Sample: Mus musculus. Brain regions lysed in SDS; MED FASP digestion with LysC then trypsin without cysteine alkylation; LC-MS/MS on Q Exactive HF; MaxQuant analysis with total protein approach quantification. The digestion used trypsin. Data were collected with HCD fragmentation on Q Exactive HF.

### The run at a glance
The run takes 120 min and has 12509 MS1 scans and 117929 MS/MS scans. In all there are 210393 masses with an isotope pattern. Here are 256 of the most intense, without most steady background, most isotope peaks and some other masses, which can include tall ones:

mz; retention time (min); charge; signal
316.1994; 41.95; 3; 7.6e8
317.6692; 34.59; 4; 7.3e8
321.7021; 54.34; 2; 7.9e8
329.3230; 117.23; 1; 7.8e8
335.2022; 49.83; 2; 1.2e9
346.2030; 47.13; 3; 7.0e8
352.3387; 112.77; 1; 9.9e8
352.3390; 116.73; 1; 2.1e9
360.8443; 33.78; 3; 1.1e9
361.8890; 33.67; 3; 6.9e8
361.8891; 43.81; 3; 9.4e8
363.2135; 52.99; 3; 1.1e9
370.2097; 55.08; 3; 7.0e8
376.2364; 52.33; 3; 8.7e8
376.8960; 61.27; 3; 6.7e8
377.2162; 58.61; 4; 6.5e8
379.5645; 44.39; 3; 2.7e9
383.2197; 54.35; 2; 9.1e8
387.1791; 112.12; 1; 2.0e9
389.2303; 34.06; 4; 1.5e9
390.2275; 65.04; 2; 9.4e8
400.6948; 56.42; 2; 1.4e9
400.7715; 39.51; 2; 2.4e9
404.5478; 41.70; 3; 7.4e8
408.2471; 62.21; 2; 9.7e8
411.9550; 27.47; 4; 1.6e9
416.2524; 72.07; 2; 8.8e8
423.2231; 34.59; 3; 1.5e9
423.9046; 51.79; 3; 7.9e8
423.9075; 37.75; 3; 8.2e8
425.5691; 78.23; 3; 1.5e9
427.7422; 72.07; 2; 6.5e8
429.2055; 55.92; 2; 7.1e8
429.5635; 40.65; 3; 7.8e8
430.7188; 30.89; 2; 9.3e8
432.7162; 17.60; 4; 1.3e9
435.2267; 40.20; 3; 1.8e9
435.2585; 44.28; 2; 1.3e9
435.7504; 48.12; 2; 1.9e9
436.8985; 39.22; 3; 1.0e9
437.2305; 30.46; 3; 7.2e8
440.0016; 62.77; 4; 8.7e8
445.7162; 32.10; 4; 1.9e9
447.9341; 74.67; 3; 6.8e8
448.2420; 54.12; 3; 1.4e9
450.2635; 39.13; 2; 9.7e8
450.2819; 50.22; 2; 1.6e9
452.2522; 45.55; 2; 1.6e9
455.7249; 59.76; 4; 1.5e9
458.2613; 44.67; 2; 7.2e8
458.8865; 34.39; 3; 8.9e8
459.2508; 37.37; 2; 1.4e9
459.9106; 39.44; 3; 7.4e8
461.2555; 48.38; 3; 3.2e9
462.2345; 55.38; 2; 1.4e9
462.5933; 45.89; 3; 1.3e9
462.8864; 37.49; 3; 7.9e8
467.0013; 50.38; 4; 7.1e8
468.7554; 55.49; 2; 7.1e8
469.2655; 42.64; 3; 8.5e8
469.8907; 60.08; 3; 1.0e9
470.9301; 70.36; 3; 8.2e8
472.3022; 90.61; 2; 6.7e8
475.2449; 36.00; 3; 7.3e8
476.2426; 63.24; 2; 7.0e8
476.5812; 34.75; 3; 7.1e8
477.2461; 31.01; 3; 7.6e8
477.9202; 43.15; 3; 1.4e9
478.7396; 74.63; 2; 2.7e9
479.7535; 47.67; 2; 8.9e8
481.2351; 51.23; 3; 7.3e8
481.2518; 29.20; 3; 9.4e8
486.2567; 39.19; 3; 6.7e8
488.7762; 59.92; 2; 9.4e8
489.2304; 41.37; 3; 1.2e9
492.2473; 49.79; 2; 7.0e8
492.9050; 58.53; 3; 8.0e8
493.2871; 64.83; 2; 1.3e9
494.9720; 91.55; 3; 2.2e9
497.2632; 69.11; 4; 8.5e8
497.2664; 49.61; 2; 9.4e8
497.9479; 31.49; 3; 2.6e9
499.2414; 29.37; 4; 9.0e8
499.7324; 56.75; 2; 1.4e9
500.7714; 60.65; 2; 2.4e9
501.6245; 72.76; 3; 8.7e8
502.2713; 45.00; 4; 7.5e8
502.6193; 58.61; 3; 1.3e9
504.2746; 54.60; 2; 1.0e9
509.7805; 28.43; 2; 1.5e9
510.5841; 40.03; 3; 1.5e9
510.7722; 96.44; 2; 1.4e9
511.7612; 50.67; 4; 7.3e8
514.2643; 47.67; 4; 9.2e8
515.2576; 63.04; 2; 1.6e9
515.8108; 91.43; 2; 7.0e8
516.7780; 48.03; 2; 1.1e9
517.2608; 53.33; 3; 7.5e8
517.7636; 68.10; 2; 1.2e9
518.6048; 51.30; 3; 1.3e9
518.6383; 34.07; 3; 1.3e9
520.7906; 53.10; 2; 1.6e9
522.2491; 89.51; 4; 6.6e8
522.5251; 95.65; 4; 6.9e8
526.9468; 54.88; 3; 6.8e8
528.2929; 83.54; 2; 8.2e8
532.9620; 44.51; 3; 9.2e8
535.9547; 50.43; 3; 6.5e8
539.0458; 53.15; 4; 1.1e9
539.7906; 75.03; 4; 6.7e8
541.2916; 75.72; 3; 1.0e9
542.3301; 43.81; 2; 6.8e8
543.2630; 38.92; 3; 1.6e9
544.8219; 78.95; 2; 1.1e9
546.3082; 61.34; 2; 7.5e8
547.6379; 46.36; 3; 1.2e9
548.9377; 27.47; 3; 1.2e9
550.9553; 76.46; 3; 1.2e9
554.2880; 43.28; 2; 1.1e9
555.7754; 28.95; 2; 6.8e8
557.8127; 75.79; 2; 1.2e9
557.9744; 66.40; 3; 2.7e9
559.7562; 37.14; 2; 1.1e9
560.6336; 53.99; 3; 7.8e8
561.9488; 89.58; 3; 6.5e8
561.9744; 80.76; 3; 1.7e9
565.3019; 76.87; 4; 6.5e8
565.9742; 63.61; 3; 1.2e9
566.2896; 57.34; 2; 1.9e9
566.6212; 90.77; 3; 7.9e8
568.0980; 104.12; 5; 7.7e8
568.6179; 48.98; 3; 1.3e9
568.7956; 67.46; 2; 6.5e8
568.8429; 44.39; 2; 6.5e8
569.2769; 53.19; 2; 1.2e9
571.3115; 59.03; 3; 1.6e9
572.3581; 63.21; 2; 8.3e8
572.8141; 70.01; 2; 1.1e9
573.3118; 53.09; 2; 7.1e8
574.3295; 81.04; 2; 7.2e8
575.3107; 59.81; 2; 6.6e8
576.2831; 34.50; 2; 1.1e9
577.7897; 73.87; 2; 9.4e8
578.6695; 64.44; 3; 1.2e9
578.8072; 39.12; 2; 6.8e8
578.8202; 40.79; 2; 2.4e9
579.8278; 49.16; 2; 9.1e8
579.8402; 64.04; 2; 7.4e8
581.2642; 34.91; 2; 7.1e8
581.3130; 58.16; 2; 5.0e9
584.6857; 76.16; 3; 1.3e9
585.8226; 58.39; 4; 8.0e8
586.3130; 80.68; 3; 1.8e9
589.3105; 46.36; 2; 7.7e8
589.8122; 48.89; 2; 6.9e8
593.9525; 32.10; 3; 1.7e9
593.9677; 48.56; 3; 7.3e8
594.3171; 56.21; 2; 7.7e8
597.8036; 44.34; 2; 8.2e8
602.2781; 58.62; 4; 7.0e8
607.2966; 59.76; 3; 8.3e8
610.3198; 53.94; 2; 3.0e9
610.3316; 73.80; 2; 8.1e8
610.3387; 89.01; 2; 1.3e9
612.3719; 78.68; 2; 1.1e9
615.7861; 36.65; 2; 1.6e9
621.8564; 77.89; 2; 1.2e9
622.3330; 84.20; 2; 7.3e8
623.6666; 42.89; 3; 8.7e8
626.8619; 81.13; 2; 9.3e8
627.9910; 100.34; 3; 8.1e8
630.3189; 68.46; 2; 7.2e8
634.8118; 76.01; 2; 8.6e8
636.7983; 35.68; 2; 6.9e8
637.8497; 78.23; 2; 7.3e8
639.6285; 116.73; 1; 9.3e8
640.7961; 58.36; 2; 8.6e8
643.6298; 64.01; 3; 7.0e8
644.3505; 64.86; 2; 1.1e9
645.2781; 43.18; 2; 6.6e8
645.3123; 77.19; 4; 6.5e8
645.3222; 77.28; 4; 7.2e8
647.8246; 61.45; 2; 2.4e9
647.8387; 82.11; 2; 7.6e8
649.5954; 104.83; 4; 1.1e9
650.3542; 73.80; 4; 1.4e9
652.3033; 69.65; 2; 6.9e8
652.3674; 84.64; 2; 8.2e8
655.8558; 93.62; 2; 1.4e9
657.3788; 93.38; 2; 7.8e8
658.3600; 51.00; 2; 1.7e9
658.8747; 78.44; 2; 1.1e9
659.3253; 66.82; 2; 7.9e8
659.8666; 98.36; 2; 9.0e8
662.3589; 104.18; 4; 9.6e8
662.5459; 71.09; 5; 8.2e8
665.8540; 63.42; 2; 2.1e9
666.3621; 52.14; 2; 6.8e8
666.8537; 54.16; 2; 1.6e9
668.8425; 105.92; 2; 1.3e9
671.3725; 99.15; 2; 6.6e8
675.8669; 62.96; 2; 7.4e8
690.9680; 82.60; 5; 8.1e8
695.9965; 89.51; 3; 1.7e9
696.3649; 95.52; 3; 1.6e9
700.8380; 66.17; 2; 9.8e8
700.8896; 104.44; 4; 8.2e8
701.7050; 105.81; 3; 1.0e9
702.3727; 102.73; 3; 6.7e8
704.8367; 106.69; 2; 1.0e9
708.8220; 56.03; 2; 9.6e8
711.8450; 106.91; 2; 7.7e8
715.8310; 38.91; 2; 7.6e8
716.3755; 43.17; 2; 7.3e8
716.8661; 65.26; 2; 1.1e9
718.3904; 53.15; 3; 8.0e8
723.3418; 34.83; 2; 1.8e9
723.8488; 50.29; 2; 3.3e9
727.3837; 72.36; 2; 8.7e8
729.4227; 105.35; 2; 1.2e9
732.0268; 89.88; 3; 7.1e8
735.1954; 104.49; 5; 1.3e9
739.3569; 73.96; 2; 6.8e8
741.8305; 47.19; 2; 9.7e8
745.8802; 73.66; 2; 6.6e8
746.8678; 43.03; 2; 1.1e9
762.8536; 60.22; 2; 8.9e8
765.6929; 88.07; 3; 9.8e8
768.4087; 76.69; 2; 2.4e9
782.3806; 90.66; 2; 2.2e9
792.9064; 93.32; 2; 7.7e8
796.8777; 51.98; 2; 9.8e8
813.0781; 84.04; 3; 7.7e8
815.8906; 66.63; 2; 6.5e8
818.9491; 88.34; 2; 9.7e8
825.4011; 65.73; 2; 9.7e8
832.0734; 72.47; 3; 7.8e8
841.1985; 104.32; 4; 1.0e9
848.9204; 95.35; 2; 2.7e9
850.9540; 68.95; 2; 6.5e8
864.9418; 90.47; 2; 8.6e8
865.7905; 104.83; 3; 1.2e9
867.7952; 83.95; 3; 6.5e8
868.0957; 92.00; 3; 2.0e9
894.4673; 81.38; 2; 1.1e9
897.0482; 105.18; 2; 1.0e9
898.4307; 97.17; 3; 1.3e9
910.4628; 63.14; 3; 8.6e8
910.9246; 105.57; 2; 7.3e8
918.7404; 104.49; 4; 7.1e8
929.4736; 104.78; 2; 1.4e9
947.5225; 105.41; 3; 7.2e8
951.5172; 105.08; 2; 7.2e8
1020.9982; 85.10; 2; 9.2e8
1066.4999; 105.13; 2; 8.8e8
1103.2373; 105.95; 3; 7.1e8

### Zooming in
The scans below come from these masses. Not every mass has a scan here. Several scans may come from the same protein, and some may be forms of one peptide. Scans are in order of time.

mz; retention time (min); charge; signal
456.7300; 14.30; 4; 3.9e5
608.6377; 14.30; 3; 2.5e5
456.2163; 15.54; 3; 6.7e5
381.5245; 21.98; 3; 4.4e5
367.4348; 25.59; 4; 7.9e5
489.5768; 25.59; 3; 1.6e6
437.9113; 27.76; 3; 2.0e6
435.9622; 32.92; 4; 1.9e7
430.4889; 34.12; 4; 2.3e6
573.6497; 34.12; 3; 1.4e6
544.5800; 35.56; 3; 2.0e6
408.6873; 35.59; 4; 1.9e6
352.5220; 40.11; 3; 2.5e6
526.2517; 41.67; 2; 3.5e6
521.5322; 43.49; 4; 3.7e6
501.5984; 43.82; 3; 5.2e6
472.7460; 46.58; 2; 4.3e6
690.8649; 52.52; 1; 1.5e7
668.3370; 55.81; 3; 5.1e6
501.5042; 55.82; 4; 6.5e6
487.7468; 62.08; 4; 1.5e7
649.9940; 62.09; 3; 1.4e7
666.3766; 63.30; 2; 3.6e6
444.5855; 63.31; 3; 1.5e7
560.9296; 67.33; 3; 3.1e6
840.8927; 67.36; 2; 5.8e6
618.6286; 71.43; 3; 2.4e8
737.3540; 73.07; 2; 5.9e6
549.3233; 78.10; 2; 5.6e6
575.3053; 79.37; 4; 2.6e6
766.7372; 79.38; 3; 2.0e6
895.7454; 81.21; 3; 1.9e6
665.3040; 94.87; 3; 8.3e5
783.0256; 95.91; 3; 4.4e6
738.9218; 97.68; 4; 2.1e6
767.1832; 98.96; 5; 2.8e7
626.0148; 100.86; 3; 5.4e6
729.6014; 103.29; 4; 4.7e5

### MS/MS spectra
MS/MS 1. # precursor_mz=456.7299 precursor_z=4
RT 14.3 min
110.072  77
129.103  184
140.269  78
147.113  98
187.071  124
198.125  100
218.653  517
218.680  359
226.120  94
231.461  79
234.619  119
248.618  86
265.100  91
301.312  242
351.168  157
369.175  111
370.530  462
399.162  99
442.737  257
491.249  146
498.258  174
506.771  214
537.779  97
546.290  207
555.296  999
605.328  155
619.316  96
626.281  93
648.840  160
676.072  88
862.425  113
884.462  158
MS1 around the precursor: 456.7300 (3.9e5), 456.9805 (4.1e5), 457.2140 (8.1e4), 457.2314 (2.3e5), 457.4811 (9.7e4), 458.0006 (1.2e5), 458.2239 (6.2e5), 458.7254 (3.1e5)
Assigned peaks:
- y1, 147.11
- y8, 884.46
- y8^2, 442.74
- y9^2, 506.77
- y10^2, 555.30
- y10^3, 370.53
- y12^2, 619.32
- b2, 187.07
- y1-18, 129.10
- y9-17^2, 498.26
- y10-18^2, 546.29
- b4-18, 369.18
- b7-18, 626.28
- internal-PQ-28, 198.13
- internal-PQ, 226.12
- immonium H, 110.07
Proposed peptides:
- EGVTEAGAPQGGQRTHTK	high
Protein: a variant or close relative of Arfaptin-1 (Arfip1, G5E8V9)

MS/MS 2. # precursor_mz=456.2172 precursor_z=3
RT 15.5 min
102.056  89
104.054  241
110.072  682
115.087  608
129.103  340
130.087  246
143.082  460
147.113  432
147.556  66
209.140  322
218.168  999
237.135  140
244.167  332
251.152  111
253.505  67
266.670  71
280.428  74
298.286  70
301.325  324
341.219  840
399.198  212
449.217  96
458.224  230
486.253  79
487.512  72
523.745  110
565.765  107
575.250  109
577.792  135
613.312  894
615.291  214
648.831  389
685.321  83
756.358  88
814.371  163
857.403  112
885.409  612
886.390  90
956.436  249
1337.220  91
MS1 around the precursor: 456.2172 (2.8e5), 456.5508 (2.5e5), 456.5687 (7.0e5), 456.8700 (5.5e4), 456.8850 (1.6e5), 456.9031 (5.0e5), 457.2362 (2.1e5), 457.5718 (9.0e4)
Assigned peaks:
- y1, 147.11
- y12^2, 615.29
- b2, 237.14
- b9^2, 458.22
- b10^2, 523.75
- b11^2, 575.25
- y1-18, 129.10
- y1-17, 130.09
- b9-18^2, 449.22
- a2, 209.14
- immonium M, 104.05
- immonium H, 110.07
Proposed peptides:
- HVSRAYGGSMCAK	very high
Protein: Large ribosomal subunit protein eL34 (Rpl34, Q9D1R9)

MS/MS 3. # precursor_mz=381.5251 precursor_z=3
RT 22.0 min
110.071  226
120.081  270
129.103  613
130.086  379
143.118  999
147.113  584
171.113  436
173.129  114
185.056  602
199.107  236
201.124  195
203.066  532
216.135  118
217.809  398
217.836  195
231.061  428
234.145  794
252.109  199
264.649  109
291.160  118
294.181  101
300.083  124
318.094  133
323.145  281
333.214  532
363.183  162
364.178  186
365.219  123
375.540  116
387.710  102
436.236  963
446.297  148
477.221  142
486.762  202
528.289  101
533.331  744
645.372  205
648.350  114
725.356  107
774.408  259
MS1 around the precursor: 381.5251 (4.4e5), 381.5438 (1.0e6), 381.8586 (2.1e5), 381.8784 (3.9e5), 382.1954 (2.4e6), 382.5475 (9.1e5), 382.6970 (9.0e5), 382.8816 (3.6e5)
Assigned peaks:
- y1, 147.11
- y2, 294.18
- y3, 365.22
- b2, 252.11
- b3, 323.15
- b5, 477.22
- y1-18, 129.10
- y1-17, 130.09
- immonium H, 110.07
- immonium F, 120.08
Proposed peptides:
- NHAPGATEAFK	very high
Protein: DnaJ homolog subfamily B member 12 (Dnajb12, Q9QYI4)

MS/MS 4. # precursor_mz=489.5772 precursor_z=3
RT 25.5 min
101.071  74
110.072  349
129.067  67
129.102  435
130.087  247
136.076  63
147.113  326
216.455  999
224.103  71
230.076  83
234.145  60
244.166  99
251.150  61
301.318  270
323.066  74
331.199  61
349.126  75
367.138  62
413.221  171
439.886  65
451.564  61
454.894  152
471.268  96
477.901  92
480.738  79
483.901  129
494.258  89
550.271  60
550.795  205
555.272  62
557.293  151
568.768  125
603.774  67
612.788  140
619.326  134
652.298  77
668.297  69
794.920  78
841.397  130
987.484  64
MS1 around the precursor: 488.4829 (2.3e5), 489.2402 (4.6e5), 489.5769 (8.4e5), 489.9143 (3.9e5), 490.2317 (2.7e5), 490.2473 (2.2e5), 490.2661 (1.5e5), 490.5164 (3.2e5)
Assigned peaks:
- y1, 147.11
- y2, 234.15
- y3, 331.20
- y9^2, 494.26
- y10^2, 550.80
- y11^2, 619.33
- y11^3, 413.22
- y12^3, 451.56
- b2, 230.08
- b3, 367.14
- b10^2, 568.77
- y1-18, 129.10
- y1-17, 130.09
- b3-18, 349.13
- b12-17^2, 652.30
- precursor-17^3, 483.90
- immonium H, 110.07
Proposed peptides:
- NDHLNVRPSCPSK	very high
Protein: A-kinase anchor protein SPHKAP (Sphkap, Q6NSW3)

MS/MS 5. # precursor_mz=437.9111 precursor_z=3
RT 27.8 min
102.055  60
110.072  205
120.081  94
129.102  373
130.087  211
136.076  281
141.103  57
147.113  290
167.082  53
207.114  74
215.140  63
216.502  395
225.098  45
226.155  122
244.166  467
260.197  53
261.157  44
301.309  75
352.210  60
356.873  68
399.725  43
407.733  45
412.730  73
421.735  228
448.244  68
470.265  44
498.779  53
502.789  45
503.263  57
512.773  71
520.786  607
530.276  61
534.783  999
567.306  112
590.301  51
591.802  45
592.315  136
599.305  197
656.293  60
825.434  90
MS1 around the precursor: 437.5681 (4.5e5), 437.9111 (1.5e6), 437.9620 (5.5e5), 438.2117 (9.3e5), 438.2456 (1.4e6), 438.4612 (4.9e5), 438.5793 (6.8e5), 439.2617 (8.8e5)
Assigned peaks:
- y1, 147.11
- y2, 244.17
- y4, 470.27
- b7^2, 421.74
- b9^2, 534.78
- y1-18, 129.10
- y1-17, 130.09
- y2-18, 226.16
- b7-17, 825.43
- b7-18^2, 412.73
- immonium E, 102.06
- immonium F, 120.08
Proposed peptides:
- SRFRPPTPEPK	high
Protein: Large ribosomal subunit protein mL45 (Mrpl45, Q9D0Q7)

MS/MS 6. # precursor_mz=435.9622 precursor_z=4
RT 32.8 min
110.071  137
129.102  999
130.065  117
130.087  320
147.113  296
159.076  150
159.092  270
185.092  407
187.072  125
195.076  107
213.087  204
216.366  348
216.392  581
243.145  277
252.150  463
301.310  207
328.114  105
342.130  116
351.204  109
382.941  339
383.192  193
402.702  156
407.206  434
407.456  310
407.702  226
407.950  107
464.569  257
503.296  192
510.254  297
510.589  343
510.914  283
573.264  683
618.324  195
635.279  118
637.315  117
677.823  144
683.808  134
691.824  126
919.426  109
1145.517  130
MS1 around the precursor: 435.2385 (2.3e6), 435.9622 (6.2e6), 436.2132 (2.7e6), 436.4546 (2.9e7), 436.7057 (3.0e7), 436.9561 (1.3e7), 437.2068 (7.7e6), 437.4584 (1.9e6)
Assigned peaks: no ion series assigned
Proposed peptides: unknown
A peptide near this m/z would explain some peaks: DPDAAKPEDWDERAK (4+), giving y1 147.11, b2 213.09, b3 328.11, y4 503.30, y5 618.32, y7 919.43, y9 1145.52

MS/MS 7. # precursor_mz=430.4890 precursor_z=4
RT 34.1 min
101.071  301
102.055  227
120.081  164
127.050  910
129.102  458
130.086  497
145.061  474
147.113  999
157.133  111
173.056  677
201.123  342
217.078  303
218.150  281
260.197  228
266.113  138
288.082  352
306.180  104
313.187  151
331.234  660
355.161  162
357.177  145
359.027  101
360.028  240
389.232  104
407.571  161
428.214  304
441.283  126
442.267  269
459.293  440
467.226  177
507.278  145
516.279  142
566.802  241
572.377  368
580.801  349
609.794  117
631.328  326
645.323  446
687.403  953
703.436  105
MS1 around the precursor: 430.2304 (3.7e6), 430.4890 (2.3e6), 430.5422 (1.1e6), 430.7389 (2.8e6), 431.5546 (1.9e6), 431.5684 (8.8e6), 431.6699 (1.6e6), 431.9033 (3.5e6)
Assigned peaks:
- y1, 147.11
- y2, 218.15
- y3, 331.23
- b8^2, 516.28
- b9^2, 580.80
- b10^2, 645.32
- y1-18, 129.10
- y1-17, 130.09
- y2-17, 201.12
- b8-18^2, 507.28
- immonium E, 102.06
- immonium F, 120.08
Proposed peptides:
- FVRRHTFSEEVLAK	high
Protein: Pentatricopeptide repeat-containing protein 2, mitochondrial (Ptcd2, Q8R3K3)
Likely co-fragmented peptide: GDDLQAIK (2+), giving b2 173.06, y2 260.20, b3 288.08, y4 459.29, y5 572.38, y6 687.40

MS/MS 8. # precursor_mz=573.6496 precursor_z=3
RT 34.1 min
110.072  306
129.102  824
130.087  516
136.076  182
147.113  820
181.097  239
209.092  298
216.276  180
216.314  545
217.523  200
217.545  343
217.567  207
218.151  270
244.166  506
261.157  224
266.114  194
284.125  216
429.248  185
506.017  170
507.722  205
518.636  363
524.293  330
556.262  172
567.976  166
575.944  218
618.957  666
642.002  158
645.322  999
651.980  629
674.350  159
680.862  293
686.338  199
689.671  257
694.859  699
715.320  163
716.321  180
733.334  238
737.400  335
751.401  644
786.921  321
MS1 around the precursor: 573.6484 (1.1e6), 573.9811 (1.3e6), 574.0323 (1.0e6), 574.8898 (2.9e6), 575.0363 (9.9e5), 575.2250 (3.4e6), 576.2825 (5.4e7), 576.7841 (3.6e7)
Same neutral mass as scan 7, at another charge and at about the same time. Recurring here: scan 7's b10^2, y1 and y2.
Assigned peaks:
- y1, 147.11
- y2, 218.15
- b10^2, 645.32
- b11^2, 694.86
- b12^2, 751.40
- b13^2, 786.92
- y1-18, 129.10
- y1-17, 130.09
- b11-17^2, 686.34
- precursor-17^3, 567.98
- immonium H, 110.07
Proposed peptides:
- FVRRHTFSEEVLAK	high
Protein: Pentatricopeptide repeat-containing protein 2, mitochondrial (Ptcd2, Q8R3K3)

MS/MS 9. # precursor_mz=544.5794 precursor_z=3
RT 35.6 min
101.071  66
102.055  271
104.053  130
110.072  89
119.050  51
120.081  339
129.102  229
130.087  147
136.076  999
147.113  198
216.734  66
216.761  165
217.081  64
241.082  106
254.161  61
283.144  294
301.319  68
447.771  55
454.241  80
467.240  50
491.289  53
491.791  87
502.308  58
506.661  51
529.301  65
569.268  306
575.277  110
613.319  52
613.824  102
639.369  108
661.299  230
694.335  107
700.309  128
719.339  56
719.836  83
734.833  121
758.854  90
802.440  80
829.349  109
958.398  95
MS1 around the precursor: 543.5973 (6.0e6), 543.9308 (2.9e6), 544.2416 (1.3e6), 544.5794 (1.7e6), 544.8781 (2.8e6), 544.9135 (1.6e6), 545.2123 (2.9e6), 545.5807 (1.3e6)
Assigned peaks:
- y1, 147.11
- y4, 502.31
- y5, 639.37
- y6, 802.44
- y7^2, 467.24
- y9^2, 575.28
- y11^2, 661.30
- y12^2, 734.83
- y1-18, 129.10
- y1-17, 130.09
- a2, 283.14
- internal-DT, 217.08
- immonium Q, 101.07
- immonium M, 104.05
- immonium H, 110.07
- immonium F, 120.08
- immonium Y, 136.08
Proposed peptides:
- YFGDTDMYHRAQK	very high
Protein: DnaJ homolog subfamily B member 12 (Dnajb12, Q9QYI4)

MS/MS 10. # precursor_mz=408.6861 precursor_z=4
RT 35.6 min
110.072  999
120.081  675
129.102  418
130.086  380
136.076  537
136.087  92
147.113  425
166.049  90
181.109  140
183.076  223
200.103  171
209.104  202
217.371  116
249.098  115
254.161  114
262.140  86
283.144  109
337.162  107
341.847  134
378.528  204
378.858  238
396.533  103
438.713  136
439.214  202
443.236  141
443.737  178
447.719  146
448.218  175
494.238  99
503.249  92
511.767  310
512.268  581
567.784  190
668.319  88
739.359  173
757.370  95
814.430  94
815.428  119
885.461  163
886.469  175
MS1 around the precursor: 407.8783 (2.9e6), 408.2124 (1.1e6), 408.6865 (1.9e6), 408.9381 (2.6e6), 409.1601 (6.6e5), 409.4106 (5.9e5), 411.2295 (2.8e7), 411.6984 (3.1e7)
Assigned peaks:
- y1, 147.11
- y1-18, 129.10
- y1-17, 130.09
- a2, 283.14
- immonium H, 110.07
- immonium F, 120.08
- immonium Y, 136.08
Proposed peptides:
- YFGDTDMYHRAQK	low
Protein: DnaJ homolog subfamily B member 12 (Dnajb12, Q9QYI4), if the peptide is right

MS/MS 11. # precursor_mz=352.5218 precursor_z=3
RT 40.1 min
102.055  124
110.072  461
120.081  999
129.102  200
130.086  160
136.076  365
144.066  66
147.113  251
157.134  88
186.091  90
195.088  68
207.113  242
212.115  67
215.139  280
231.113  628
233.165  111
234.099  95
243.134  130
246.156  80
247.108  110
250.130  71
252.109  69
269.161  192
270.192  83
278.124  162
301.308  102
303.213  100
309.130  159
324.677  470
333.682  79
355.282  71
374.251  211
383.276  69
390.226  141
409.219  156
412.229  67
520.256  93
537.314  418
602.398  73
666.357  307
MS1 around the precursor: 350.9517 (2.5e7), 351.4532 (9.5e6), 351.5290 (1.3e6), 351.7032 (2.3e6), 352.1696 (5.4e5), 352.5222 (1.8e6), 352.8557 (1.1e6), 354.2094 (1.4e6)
Assigned peaks:
- y1, 147.11
- y2, 303.21
- y3, 374.25
- y4, 537.31
- y4^2, 269.16
- y5, 666.36
- y5^2, 333.68
- y6^2, 390.23
- y1-18, 129.10
- y1-17, 130.09
- y5-18^2, 324.68
- a1, 102.06
- internal-LE-28, 215.14
- internal-LE, 243.13
- immonium F, 120.08
- immonium Y, 136.08
Proposed peptides:
- EFLEYARK	very high
Protein: Large ribosomal subunit protein mL45 (Mrpl45, Q9D0Q7)

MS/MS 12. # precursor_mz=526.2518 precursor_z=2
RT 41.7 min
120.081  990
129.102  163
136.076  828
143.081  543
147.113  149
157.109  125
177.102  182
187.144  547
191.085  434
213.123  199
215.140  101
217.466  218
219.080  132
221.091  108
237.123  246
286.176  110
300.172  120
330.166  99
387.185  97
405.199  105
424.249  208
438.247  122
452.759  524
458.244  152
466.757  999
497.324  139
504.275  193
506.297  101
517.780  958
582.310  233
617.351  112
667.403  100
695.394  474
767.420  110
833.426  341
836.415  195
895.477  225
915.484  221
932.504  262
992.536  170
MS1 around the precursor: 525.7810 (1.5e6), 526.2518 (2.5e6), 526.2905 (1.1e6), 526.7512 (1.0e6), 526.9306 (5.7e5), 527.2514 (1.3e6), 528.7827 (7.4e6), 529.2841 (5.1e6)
Assigned peaks:
- y1, 147.11
- y3, 405.20
- y5, 617.35
- y7, 833.43
- b2, 219.08
- y1-18, 129.10
- y3-18, 387.19
- y5-18^2, 300.17
- a2, 191.09
Proposed peptides:
- SMSELVEEK	high
Protein: a variant or close relative of A-kinase anchor protein SPHKAP (Sphkap, Q6NSW3)

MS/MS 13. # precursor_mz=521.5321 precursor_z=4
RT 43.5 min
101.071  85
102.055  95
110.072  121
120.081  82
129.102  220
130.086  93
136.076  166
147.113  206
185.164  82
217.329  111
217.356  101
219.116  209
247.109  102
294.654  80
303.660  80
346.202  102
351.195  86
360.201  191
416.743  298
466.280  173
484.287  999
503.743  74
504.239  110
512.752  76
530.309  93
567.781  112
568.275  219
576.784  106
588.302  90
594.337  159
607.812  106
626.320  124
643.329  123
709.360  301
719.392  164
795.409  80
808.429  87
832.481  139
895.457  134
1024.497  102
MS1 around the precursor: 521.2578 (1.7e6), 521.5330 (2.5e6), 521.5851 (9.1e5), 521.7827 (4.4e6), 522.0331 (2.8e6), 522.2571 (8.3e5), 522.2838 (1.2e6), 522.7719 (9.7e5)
Assigned peaks:
- y1, 147.11
- y4, 594.34
- y5, 709.36
- y6, 808.43
- y7, 895.46
- y8, 1024.50
- y8^2, 512.75
- y9^2, 576.78
- y10^2, 626.32
- b3, 351.20
- b6^2, 303.66
- b7, 719.39
- b7^2, 360.20
- b8, 832.48
- b8^2, 416.74
- b9^2, 466.28
- b10^2, 530.31
- y1-18, 129.10
- y1-17, 130.09
- y8-18^2, 503.74
- y8-17^2, 504.24
- y9-18^2, 567.78
- y9-17^2, 568.28
- b6-18, 588.30
- b6-18^2, 294.65
- immonium Q, 101.07
- immonium E, 102.06
- immonium H, 110.07
- immonium Y, 136.08
Proposed peptides:
- GHRGPTLLVQESVDYQRK	very high
Protein: A-kinase anchor protein SPHKAP (Sphkap, Q6NSW3)

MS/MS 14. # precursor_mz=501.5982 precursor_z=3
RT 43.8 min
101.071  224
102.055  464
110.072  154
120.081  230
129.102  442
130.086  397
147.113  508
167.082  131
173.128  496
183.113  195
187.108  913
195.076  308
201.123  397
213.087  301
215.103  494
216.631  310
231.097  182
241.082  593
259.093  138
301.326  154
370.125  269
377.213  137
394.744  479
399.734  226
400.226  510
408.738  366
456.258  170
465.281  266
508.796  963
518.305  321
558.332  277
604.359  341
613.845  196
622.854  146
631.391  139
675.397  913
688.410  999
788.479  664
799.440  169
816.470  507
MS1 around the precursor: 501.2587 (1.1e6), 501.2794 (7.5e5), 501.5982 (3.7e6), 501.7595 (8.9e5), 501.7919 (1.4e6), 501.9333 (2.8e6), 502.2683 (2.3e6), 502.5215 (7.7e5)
Assigned peaks:
- y1, 147.11
- y4, 518.31
- y5, 631.39
- y6, 688.41
- y7, 816.47
- y7^2, 408.74
- y8^2, 465.28
- y9^2, 508.80
- y10^2, 558.33
- y11^2, 622.85
- b2, 259.09
- y1-18, 129.10
- y1-17, 130.09
- y7-17, 799.44
- y7-18^2, 399.73
- y7-17^2, 400.23
- y11-18^2, 613.85
- b2-18, 241.08
- b3-18, 370.13
- a1, 102.06
- a2, 231.10
- internal-SL-28, 173.13
- internal-SL-18, 183.11
- internal-VS, 187.11
- internal-SL, 201.12
- immonium Q, 101.07
Proposed peptides:
- EEEVSLQGINTRK	very high
Protein: Actin-binding protein WASF2 (Wasf2, Q8BH43)

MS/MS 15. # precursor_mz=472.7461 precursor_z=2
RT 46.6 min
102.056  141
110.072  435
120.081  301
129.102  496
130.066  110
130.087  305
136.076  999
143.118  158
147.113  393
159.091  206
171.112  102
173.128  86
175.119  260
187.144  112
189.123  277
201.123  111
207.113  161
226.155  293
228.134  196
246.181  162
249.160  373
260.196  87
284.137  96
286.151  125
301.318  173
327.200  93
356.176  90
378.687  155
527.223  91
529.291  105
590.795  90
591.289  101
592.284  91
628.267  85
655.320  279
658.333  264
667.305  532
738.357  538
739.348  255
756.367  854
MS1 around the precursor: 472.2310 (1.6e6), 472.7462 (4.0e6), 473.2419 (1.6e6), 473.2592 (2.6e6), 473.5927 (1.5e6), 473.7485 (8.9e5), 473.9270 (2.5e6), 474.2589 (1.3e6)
Assigned peaks:
- y2, 189.12
- b2, 226.16
- b5, 655.32
- b6, 756.37
- b6^2, 378.69
- y2-18, 171.11
- b6-18, 738.36
- b6-17, 739.35
- internal-PWQD, 527.22
- immonium W, 159.09
Proposed peptides:
- KPWQDTLG	high
Protein: Mitochondrial inner membrane protein OXA1L (Oxa1l, Q8BGA9)

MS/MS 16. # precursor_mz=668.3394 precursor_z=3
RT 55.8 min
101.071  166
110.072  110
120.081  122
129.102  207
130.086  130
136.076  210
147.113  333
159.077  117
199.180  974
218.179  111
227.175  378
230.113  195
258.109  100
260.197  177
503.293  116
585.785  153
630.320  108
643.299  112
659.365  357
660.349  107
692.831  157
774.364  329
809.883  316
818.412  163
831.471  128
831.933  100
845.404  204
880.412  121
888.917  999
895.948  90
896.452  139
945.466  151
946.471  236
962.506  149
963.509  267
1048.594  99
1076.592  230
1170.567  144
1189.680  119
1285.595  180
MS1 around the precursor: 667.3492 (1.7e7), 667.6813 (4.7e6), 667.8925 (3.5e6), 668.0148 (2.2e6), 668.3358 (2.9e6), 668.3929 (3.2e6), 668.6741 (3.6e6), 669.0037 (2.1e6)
Assigned peaks:
- y1, 147.11
- y4, 503.29
- y6, 818.41
- y7, 946.47
- y9, 1170.57
- y9^2, 585.79
- y10, 1285.60
- y10^2, 643.30
- y11^2, 692.83
- y12^2, 774.36
- y13^2, 809.88
- y14^2, 845.40
- y15^2, 888.92
- y16^2, 945.47
- b2, 227.18
- y1-18, 129.10
- y1-17, 130.09
- y15-17^2, 880.41
- a2, 199.18
- internal-SA, 159.08
- internal-SAA, 230.11
- immonium Q, 101.07
- immonium H, 110.07
- immonium Y, 136.08
Proposed peptides:
- LLSAAYVDSHQWEAREK	very high
Protein: Small ribosomal subunit protein mS27 (Mrps27, Q8BK72)

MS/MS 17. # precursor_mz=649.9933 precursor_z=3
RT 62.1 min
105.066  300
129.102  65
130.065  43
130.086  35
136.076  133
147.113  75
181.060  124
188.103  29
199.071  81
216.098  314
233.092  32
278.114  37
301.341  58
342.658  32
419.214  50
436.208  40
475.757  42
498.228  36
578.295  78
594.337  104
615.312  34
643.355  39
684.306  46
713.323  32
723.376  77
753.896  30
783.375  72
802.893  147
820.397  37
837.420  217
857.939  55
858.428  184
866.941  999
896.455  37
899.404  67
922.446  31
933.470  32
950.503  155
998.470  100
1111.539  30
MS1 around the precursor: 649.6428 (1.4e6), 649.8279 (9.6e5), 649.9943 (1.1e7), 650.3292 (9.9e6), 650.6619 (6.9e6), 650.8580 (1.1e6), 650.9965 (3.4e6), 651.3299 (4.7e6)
Assigned peaks:
- y1, 147.11
- y5, 594.34
- y6, 723.38
- y7, 837.42
- y7^2, 419.21
- y8, 950.50
- y8^2, 475.76
- y12^2, 753.90
- y14^2, 866.94
- y14^3, 578.30
- b2, 216.10
- b6, 713.32
- b7, 899.40
- b8, 998.47
- b9, 1111.54
- y1-18, 129.10
- y1-17, 130.09
- y7-17, 820.40
- y8-17, 933.47
- y14-18^2, 857.94
- y14-17^2, 858.43
- y15-17^2, 922.45
- b2-17, 199.07
- a2, 188.10
- internal-PERD, 498.23
- internal-PERDW, 684.31
- internal-PERDWV, 783.38
Proposed peptides:
- SQPERDWVLNEFRSGK	very high
Protein: Probable ATP-dependent RNA helicase DDX17 (Ddx17, Q501J6)

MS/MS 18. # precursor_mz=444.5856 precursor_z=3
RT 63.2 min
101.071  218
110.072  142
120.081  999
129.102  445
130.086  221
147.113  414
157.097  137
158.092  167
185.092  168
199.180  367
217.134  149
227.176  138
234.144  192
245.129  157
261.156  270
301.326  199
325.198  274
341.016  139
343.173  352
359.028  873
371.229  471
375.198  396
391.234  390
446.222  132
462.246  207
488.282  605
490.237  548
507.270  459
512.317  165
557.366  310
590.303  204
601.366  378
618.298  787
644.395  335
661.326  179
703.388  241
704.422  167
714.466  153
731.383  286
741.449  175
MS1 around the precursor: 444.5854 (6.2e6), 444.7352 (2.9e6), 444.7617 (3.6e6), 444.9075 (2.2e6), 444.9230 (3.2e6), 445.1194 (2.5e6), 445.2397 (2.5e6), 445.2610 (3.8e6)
Assigned peaks:
- y1, 147.11
- y2, 261.16
- y3, 375.20
- y4, 488.28
- y5, 601.37
- b3, 343.17
- b4, 490.24
- b5, 618.30
- b6, 731.38
- y1-18, 129.10
- y1-17, 130.09
- a4, 462.25
- a5, 590.30
- a6, 703.39
- internal-LL-28, 199.18
- internal-LL, 227.18
- immonium Q, 101.07
- immonium F, 120.08
Proposed peptides:
- REGFQLLLNNK	very high
Protein: Regulator of microtubule dynamics protein 3 (Rmdn3, Q3UJU9)

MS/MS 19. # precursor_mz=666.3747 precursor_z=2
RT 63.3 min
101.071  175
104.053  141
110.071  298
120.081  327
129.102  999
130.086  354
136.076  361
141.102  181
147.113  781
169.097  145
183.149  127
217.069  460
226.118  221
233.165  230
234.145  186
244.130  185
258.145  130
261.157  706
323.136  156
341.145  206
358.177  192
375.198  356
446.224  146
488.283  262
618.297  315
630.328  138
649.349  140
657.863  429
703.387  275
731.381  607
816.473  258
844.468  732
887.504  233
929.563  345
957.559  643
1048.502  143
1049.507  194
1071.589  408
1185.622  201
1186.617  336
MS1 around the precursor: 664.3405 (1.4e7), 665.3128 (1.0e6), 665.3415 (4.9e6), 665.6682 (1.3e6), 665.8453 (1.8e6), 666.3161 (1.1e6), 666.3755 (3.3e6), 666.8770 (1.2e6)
Same neutral mass as scan 18, at another charge and at about the same time. Shared peaks include that scan's b5, b6, y1, y2, y3 and y4.
Assigned peaks:
- y1, 147.11
- y2, 261.16
- y3, 375.20
- y4, 488.28
- b5, 618.30
- b6, 731.38
- b7, 844.47
- b8, 957.56
- b9, 1071.59
- b10, 1185.62
- y1-18, 129.10
- y1-17, 130.09
- y2-17, 244.13
- y3-17, 358.18
- a6, 703.39
- a7, 816.47
- precursor-17^2, 657.86
- immonium Q, 101.07
- immonium F, 120.08
Proposed peptides:
- REGFQLLLNNK	very high
Protein: Regulator of microtubule dynamics protein 3 (Rmdn3, Q3UJU9)

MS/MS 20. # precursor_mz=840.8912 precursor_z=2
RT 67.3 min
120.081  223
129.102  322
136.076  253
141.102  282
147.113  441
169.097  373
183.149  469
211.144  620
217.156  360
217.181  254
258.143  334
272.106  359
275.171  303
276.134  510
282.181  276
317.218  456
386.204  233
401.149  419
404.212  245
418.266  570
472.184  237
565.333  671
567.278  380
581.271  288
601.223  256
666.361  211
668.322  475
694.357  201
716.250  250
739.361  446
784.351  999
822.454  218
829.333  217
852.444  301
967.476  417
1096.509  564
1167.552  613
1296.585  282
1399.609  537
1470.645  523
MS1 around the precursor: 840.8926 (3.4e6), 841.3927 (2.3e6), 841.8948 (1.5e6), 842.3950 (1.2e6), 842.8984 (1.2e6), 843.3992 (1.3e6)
Assigned peaks:
- y1, 147.11
- y2, 275.17
- y3, 404.21
- y4, 567.28
- y5, 668.32
- y6, 739.36
- y7, 852.44
- y8, 967.48
- y9, 1096.51
- y10, 1167.55
- y11, 1296.59
- y12, 1399.61
- y13, 1470.65
- y14^2, 784.35
- b2, 211.14
- b3, 282.18
- b8, 829.33
- y1-18, 129.10
- y2-17, 258.14
- y3-18, 386.20
- a2, 183.15
- internal-PA-28, 141.10
- internal-PA, 169.10
- internal-PAC, 272.11
- internal-PACE, 401.15
- internal-PACEA, 472.18
- immonium Y, 136.08
Proposed peptides:
- LPACEAEDLATYEQK	very high
Protein: Small ribosomal subunit protein mS27 (Mrps27, Q8BK72)

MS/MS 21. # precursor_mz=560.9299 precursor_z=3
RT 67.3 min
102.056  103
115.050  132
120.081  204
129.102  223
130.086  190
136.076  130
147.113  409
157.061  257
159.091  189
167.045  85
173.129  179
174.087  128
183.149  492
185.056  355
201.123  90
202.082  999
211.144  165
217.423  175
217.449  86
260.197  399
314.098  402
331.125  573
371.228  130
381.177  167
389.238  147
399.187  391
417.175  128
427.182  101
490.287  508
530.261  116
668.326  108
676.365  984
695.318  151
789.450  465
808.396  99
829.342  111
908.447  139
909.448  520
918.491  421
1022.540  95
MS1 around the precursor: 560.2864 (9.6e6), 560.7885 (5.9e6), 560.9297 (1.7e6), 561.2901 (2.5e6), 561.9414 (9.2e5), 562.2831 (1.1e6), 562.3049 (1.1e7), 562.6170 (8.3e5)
The same neutral mass as scan 20, in a different charge state and at about the same time. Recurring here: that scan's b2, b8, y1 and y5.
Assigned peaks:
- y1, 147.11
- y5, 668.33
- b2, 211.14
- b8, 829.34
- y1-18, 129.10
- y1-17, 130.09
- a2, 183.15
- immonium E, 102.06
- immonium Y, 136.08
Proposed peptides:
- LPACEAEDLATYEQK	high
Protein: Small ribosomal subunit protein mS27 (Mrps27, Q8BK72)

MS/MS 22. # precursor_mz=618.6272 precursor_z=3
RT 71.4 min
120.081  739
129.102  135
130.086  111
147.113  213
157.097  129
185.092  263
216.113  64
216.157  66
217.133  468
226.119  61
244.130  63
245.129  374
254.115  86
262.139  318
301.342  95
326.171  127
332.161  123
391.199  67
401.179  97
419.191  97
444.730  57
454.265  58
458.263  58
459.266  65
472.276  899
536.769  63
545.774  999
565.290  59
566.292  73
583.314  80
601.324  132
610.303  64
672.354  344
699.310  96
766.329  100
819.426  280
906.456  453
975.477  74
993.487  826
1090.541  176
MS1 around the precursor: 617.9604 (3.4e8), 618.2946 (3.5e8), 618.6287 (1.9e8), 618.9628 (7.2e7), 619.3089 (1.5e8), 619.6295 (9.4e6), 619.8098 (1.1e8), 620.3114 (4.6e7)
Assigned peaks: no ion series assigned
Proposed peptides: not identified
A peptide near this m/z would explain some peaks: FPSSFAEPLDK (2+), giving y1 147.11, b2 245.13, y2 262.14, b3 332.16, b4 419.19, y4 472.28, y6 672.35, y7 819.43, y8 906.46, y9 993.49, y10 1090.54

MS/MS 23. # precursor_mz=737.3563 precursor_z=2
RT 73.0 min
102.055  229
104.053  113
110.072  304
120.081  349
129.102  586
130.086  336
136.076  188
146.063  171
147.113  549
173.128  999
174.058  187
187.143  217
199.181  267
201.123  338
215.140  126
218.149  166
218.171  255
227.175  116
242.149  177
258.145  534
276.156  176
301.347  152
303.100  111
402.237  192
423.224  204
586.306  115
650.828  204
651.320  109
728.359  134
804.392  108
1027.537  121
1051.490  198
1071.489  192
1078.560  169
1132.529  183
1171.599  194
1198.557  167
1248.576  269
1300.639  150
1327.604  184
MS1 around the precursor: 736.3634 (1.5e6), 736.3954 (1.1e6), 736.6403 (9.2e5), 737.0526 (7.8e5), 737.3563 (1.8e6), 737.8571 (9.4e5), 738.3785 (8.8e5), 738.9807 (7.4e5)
Assigned peaks:
- y1, 147.11
- y2, 276.16
- y3, 423.22
- y8, 1027.54
- y10, 1171.60
- y10^2, 586.31
- y11, 1300.64
- y11^2, 650.83
- b1, 174.06
- b2, 303.10
- b9, 1051.49
- b10, 1198.56
- b11, 1327.60
- y1-18, 129.10
- y1-17, 130.09
- y2-18, 258.15
- a1, 146.06
- precursor-18^2, 728.36
- immonium E, 102.06
- immonium M, 104.05
- immonium F, 120.08
- immonium Y, 136.08
Proposed peptides:
- [+42.0106]-MEGSSYRVVFEK	very high
Protein: TBC1 domain family member 17 (Tbc1d17, Q8BYH7)

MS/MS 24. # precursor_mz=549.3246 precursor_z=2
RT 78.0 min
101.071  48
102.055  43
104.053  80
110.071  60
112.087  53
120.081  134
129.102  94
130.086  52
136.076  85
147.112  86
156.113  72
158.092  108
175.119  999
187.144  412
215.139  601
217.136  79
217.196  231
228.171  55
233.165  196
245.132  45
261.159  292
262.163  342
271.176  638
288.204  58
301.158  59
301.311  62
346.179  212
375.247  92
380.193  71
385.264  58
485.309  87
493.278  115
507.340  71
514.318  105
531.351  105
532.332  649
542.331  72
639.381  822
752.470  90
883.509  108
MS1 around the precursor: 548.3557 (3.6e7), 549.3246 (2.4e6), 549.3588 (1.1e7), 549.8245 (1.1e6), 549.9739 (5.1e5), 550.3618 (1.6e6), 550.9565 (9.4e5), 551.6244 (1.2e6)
Assigned peaks:
- y1, 147.11
- y4, 485.31
- y5, 542.33
- y6, 639.38
- y7, 752.47
- y8, 883.51
- b2, 215.14
- b3, 346.18
- y1-18, 129.10
- y1-17, 130.09
- a2, 187.14
- internal-PGPQ, 380.19
- internal-PGPQL, 493.28
- immonium Q, 101.07
- immonium M, 104.05
Proposed peptides:
- TLMIPGPQLK	very high
Protein: Large ribosomal subunit protein mL45 (Mrpl45, Q9D0Q7)

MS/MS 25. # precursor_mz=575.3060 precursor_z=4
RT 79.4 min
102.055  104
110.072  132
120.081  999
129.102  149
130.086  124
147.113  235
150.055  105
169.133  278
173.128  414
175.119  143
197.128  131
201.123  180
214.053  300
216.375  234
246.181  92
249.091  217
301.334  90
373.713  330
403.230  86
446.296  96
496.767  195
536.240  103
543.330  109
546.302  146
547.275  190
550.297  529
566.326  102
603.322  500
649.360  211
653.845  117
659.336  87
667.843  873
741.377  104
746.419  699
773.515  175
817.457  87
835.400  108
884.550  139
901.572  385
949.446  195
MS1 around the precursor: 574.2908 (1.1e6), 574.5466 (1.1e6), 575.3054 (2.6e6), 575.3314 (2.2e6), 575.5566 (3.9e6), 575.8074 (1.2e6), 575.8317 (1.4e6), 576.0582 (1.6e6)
Assigned peaks:
- y1, 175.12
- y3, 403.23
- y4, 550.30
- y5, 649.36
- y6, 746.42
- y6^2, 373.71
- y7, 817.46
- y11^2, 653.85
- b9^2, 496.77
- b10^2, 546.30
- b11^2, 603.32
- b12^2, 667.84
- b13^2, 741.38
- b12-17^2, 659.34
- internal-PV-28, 169.13
- internal-TV-28, 173.13
- internal-PV, 197.13
- internal-TV, 201.12
- immonium E, 102.06
- immonium H, 110.07
- immonium F, 120.08
Proposed peptides:
- ATVHVRVNDVNEFAPVFVER	very high
Protein: Calsyntenin-3 (Clstn3, Q99JH7)

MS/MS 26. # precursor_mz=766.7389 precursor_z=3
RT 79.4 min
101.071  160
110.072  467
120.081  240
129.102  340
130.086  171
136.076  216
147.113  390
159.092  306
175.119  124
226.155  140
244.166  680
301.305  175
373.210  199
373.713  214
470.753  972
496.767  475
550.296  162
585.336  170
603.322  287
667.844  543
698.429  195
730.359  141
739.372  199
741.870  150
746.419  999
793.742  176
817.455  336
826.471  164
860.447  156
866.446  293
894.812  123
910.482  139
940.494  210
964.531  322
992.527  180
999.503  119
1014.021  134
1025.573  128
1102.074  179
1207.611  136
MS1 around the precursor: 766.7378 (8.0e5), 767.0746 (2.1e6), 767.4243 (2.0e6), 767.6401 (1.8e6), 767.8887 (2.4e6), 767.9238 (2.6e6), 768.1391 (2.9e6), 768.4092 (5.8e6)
The same neutral mass as scan 25, at another charge and at about the same time. The peaks in common include that scan's b9^2, b11^2, b12^2, y1, y4, y6, y6^2 and y7.
Assigned peaks:
- y1, 175.12
- y4, 550.30
- y6, 746.42
- y6^2, 373.71
- y7, 817.46
- y8, 964.53
- y10, 1207.61
- y17^2, 1014.02
- b9, 992.53
- b9^2, 496.77
- b11^2, 603.32
- b12^2, 667.84
- b16-17^2, 866.45
- a3, 244.17
- immonium H, 110.07
- immonium F, 120.08
Proposed peptides:
- ATVHVRVNDVNEFAPVFVER	high
Protein: Calsyntenin-3 (Clstn3, Q99JH7)

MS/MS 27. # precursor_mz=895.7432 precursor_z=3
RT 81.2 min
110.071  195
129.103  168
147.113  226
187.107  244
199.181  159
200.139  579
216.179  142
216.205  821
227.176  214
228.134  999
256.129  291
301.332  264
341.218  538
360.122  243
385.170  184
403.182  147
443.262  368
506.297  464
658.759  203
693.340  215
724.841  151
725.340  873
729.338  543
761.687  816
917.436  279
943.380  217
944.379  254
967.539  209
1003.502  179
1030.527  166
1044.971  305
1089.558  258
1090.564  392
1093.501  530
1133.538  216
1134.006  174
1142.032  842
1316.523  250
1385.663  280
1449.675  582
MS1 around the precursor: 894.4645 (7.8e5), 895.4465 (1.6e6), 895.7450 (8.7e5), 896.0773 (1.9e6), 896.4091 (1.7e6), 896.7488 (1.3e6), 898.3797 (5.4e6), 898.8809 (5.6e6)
Assigned peaks:
- y13, 1316.52
- y13^2, 658.76
- y21^2, 1044.97
- y22^2, 1093.50
- y23^2, 1142.03
- b2, 187.11
- b4, 403.18
- b3-18, 256.13
- b4-18, 385.17
- immonium H, 110.07
Proposed peptides:
- VSSEPPPLSLAGPHPGMGDAANHMGQM	low
Protein: Transcription factor 4 (Tcf4, Q60722), if the peptide is right

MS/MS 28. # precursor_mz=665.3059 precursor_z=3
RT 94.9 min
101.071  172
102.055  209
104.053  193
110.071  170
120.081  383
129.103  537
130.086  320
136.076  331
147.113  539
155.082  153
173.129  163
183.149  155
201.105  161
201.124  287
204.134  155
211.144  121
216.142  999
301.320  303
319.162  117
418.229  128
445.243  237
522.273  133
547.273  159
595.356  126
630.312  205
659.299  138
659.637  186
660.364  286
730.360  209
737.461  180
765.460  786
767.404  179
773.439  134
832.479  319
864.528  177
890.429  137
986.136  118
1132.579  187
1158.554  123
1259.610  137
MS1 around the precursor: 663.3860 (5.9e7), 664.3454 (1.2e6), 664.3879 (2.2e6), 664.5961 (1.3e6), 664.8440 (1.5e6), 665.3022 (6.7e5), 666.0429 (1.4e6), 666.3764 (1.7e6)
Assigned peaks:
- y1, 147.11
- y8^2, 522.27
- y9, 1158.55
- y10, 1259.61
- y10^2, 630.31
- y12^2, 730.36
- y1-18, 129.10
- y1-17, 130.09
- a1, 101.07
- precursor-18^3, 659.30
- precursor-17^3, 659.64
- immonium E, 102.06
- immonium M, 104.05
- immonium F, 120.08
Proposed peptides:
- QSSCESITDEFSRFMVK	high
Protein: A-kinase anchor protein SPHKAP (Sphkap, Q6NSW3)

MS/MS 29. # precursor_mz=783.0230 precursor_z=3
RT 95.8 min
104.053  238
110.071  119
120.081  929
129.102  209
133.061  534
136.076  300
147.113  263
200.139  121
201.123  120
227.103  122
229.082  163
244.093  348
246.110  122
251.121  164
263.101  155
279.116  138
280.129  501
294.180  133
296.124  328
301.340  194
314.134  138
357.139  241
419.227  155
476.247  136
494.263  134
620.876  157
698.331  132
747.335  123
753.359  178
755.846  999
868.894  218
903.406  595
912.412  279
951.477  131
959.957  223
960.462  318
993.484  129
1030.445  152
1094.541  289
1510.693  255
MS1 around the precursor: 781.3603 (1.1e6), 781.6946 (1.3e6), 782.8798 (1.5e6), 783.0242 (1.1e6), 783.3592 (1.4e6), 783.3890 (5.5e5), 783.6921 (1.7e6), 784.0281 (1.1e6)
Assigned peaks:
- y1, 133.06
- y2, 280.13
- b8, 951.48
- b8^2, 476.25
- b12^2, 698.33
- b13, 1510.69
- b13^2, 755.85
- b15^2, 868.89
- b16^2, 912.41
- y2-17, 263.10
- b13-17^2, 747.34
- b16-18^2, 903.41
- b17-18^2, 959.96
- internal-SI, 201.12
- internal-PE, 227.10
- internal-QD, 244.09
- internal-MF-28, 251.12
- internal-MF, 279.12
- internal-PES-18, 296.12
- internal-PES, 314.13
- immonium M, 104.05
- immonium H, 110.07
- immonium F, 120.08
- b17-18^2+i, 960.46
Proposed peptides:
- DVLRHMAQMANQDPESIMFN	high
Protein: H(+)/Cl(-) exchange transporter 4 (Clcn4, Q61418)

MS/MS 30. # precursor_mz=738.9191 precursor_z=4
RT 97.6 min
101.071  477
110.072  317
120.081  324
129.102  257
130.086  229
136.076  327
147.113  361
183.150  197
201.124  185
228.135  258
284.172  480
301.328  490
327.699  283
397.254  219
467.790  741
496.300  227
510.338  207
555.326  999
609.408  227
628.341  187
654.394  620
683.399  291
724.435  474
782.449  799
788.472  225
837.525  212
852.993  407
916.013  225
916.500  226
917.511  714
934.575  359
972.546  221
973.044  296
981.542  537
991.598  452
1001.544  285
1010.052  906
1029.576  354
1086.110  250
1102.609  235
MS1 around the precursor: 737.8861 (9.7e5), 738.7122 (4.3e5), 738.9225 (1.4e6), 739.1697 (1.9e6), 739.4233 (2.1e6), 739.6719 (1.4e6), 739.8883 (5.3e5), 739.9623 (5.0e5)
Assigned peaks:
- y1, 147.11
- y2, 284.17
- y3, 397.25
- y4, 510.34
- y5, 609.41
- y6, 724.44
- y7, 837.53
- y8, 934.58
- y8^2, 467.79
- y9, 991.60
- y9^2, 496.30
- y16^2, 916.01
- y17^2, 972.55
- y18^2, 1029.58
- y19^2, 1086.11
- b5, 555.33
- b6, 654.39
- b6^2, 327.70
- b7, 782.45
- b12^2, 683.40
- b14^2, 788.47
- b15^2, 852.99
- b16^2, 917.51
- b17^2, 981.54
- b18^2, 1010.05
- y1-18, 129.10
- y1-17, 130.09
- b18-17^2, 1001.54
- internal-LS, 201.12
- internal-VQ, 228.14
- immonium Q, 101.07
- immonium H, 110.07
- y17^2+i, 973.04
Proposed peptides:
- RGIEVVQLNLSRPIEEQGPLDVIIHK	very high
Protein: Inositol-tetrakisphosphate 1-kinase (Itpk1, Q8BYN3)

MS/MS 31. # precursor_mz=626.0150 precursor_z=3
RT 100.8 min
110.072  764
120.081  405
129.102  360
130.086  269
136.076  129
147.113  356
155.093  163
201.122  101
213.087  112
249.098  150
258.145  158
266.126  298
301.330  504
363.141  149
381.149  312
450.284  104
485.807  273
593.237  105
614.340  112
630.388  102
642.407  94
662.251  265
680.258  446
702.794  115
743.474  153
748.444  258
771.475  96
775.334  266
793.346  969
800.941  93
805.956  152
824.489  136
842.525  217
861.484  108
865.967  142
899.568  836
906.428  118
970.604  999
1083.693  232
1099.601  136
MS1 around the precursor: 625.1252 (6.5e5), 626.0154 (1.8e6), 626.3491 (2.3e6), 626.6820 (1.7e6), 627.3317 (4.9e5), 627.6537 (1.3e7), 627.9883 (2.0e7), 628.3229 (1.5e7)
Assigned peaks:
- y1, 147.11
- y5, 630.39
- y6, 743.47
- y8, 899.57
- y8^2, 450.28
- y9, 970.60
- y9^2, 485.81
- y10, 1083.69
- y12^2, 642.41
- y14^2, 748.44
- y15^2, 805.96
- b2, 266.13
- b3, 381.15
- b5, 593.24
- b6, 680.26
- b7, 793.35
- b8, 906.43
- b15^2, 800.94
- y1-18, 129.10
- y1-17, 130.09
- y2-18, 258.15
- y16-17^2, 861.48
- b2-17, 249.10
- b3-18, 363.14
- b6-18, 662.25
- b7-18, 775.33
- internal-SL, 201.12
- internal-DP, 213.09
- immonium H, 110.07
Proposed peptides:
- HQDPDSLIAGVIRVVEK	very high
Protein: TBC1 domain family member 17 (Tbc1d17, Q8BYH7)

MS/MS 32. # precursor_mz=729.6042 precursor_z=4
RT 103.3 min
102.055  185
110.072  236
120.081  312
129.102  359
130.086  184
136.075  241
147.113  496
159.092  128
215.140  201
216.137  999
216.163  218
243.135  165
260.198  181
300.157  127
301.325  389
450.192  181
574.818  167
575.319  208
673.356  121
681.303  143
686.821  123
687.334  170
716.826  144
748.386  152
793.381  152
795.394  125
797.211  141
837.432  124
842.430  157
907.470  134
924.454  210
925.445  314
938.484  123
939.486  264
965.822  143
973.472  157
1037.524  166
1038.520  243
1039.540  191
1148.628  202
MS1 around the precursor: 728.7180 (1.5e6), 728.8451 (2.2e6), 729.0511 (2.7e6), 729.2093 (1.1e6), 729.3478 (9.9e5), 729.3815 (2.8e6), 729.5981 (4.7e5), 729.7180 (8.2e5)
Assigned peaks:
- y1, 147.11
- b9^2, 450.19
- b12^2, 681.30
- b13^2, 716.83
- y1-18, 129.10
- y1-17, 130.09
- y2-18, 216.14
- internal-EGI, 300.16
- immonium E, 102.06
- immonium H, 110.07
- immonium Y, 136.08
- immonium W, 159.09
Proposed peptides:
- KGDESAACHLWYAVLCGQLAEHEGISK	low
Protein: Regulator of microtubule dynamics protein 3 (Rmdn3, Q3UJU9), if the peptide is right

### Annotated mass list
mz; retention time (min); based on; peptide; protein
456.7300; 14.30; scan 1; EGVTEAGAPQGGQRTHTK; a variant or close relative of Arfip1
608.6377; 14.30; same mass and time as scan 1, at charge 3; EGVTEAGAPQGGQRTHTK; a variant or close relative of Arfip1
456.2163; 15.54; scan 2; HVSRAYGGSMCAK; Rpl34
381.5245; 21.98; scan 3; NHAPGATEAFK; Dnajb12
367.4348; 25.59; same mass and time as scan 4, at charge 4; NDHLNVRPSCPSK; Sphkap
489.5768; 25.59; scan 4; NDHLNVRPSCPSK; Sphkap
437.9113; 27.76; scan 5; SRFRPPTPEPK; Mrpl45
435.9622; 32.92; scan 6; not assigned; -
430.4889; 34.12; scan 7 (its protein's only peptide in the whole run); FVRRHTFSEEVLAK; Ptcd2 (rests on one peptide)
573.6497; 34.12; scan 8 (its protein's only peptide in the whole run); FVRRHTFSEEVLAK; Ptcd2 (rests on one peptide)
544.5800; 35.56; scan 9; YFGDTDMYHRAQK; Dnajb12
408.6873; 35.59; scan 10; YFGDTDMYHRAQK (uncertain); Dnajb12, if the peptide is right
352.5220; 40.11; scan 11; EFLEYARK; Mrpl45
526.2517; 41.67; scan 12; SMSELVEEK; a variant or close relative of Sphkap
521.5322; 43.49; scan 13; GHRGPTLLVQESVDYQRK; Sphkap
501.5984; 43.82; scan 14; EEEVSLQGINTRK; Wasf2
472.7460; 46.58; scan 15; KPWQDTLG; Oxa1l
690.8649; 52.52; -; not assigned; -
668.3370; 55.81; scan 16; LLSAAYVDSHQWEAREK; Mrps27
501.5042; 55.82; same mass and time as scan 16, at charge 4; LLSAAYVDSHQWEAREK; Mrps27
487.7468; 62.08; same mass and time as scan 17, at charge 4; SQPERDWVLNEFRSGK; Ddx17
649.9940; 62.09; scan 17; SQPERDWVLNEFRSGK; Ddx17
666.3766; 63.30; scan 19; REGFQLLLNNK; Rmdn3
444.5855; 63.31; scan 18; REGFQLLLNNK; Rmdn3
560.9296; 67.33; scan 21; LPACEAEDLATYEQK; Mrps27
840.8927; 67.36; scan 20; LPACEAEDLATYEQK; Mrps27
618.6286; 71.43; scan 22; not assigned; -
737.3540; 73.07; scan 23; [+42.0106]-MEGSSYRVVFEK; Tbc1d17
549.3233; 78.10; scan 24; TLMIPGPQLK; Mrpl45
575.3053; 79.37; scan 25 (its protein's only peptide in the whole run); ATVHVRVNDVNEFAPVFVER; Clstn3 (rests on one peptide)
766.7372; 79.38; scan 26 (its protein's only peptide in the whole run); ATVHVRVNDVNEFAPVFVER; Clstn3 (rests on one peptide)
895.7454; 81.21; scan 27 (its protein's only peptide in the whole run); VSSEPPPLSLAGPHPGMGDAANHMGQM (uncertain); Tcf4, if the peptide is right (rests on one peptide)
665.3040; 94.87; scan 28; QSSCESITDEFSRFMVK; Sphkap
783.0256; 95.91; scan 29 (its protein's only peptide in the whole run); DVLRHMAQMANQDPESIMFN; Clcn4 (rests on one peptide)
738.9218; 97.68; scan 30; RGIEVVQLNLSRPIEEQGPLDVIIHK; Itpk1
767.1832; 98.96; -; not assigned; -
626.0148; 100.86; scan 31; HQDPDSLIAGVIRVVEK; Tbc1d17
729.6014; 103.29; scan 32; KGDESAACHLWYAVLCGQLAEHEGISK (uncertain); Rmdn3, if the peptide is right

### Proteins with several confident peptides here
- Scans 3 and 9: 2 peptides of DnaJ homolog subfamily B member 12 (Dnajb12, Q9QYI4). These scans cover residues 143-153 and 346-358 of its 376 residues. Scan 10 may belong here too.
- Scans 4, 12, 13 and 28: 4 peptides of A-kinase anchor protein SPHKAP (Sphkap, Q6NSW3) or of its close relatives.
- Scans 5, 11 and 24: 3 peptides of Large ribosomal subunit protein mL45 (Mrpl45, Q9D0Q7). These scans cover residues 39-49, 55-62 and 279-288 of its 306 residues.
- Scans 16, 20 and 21: 2 peptides of Small ribosomal subunit protein mS27 (Mrps27, Q8BK72). These scans cover residues 29-45 and 365-379 of its 415 residues.
- Scans 23 and 31: 2 peptides of TBC1 domain family member 17 (Tbc1d17, Q8BYH7). These scans cover residues 1-12 and 24-40 of its 645 residues.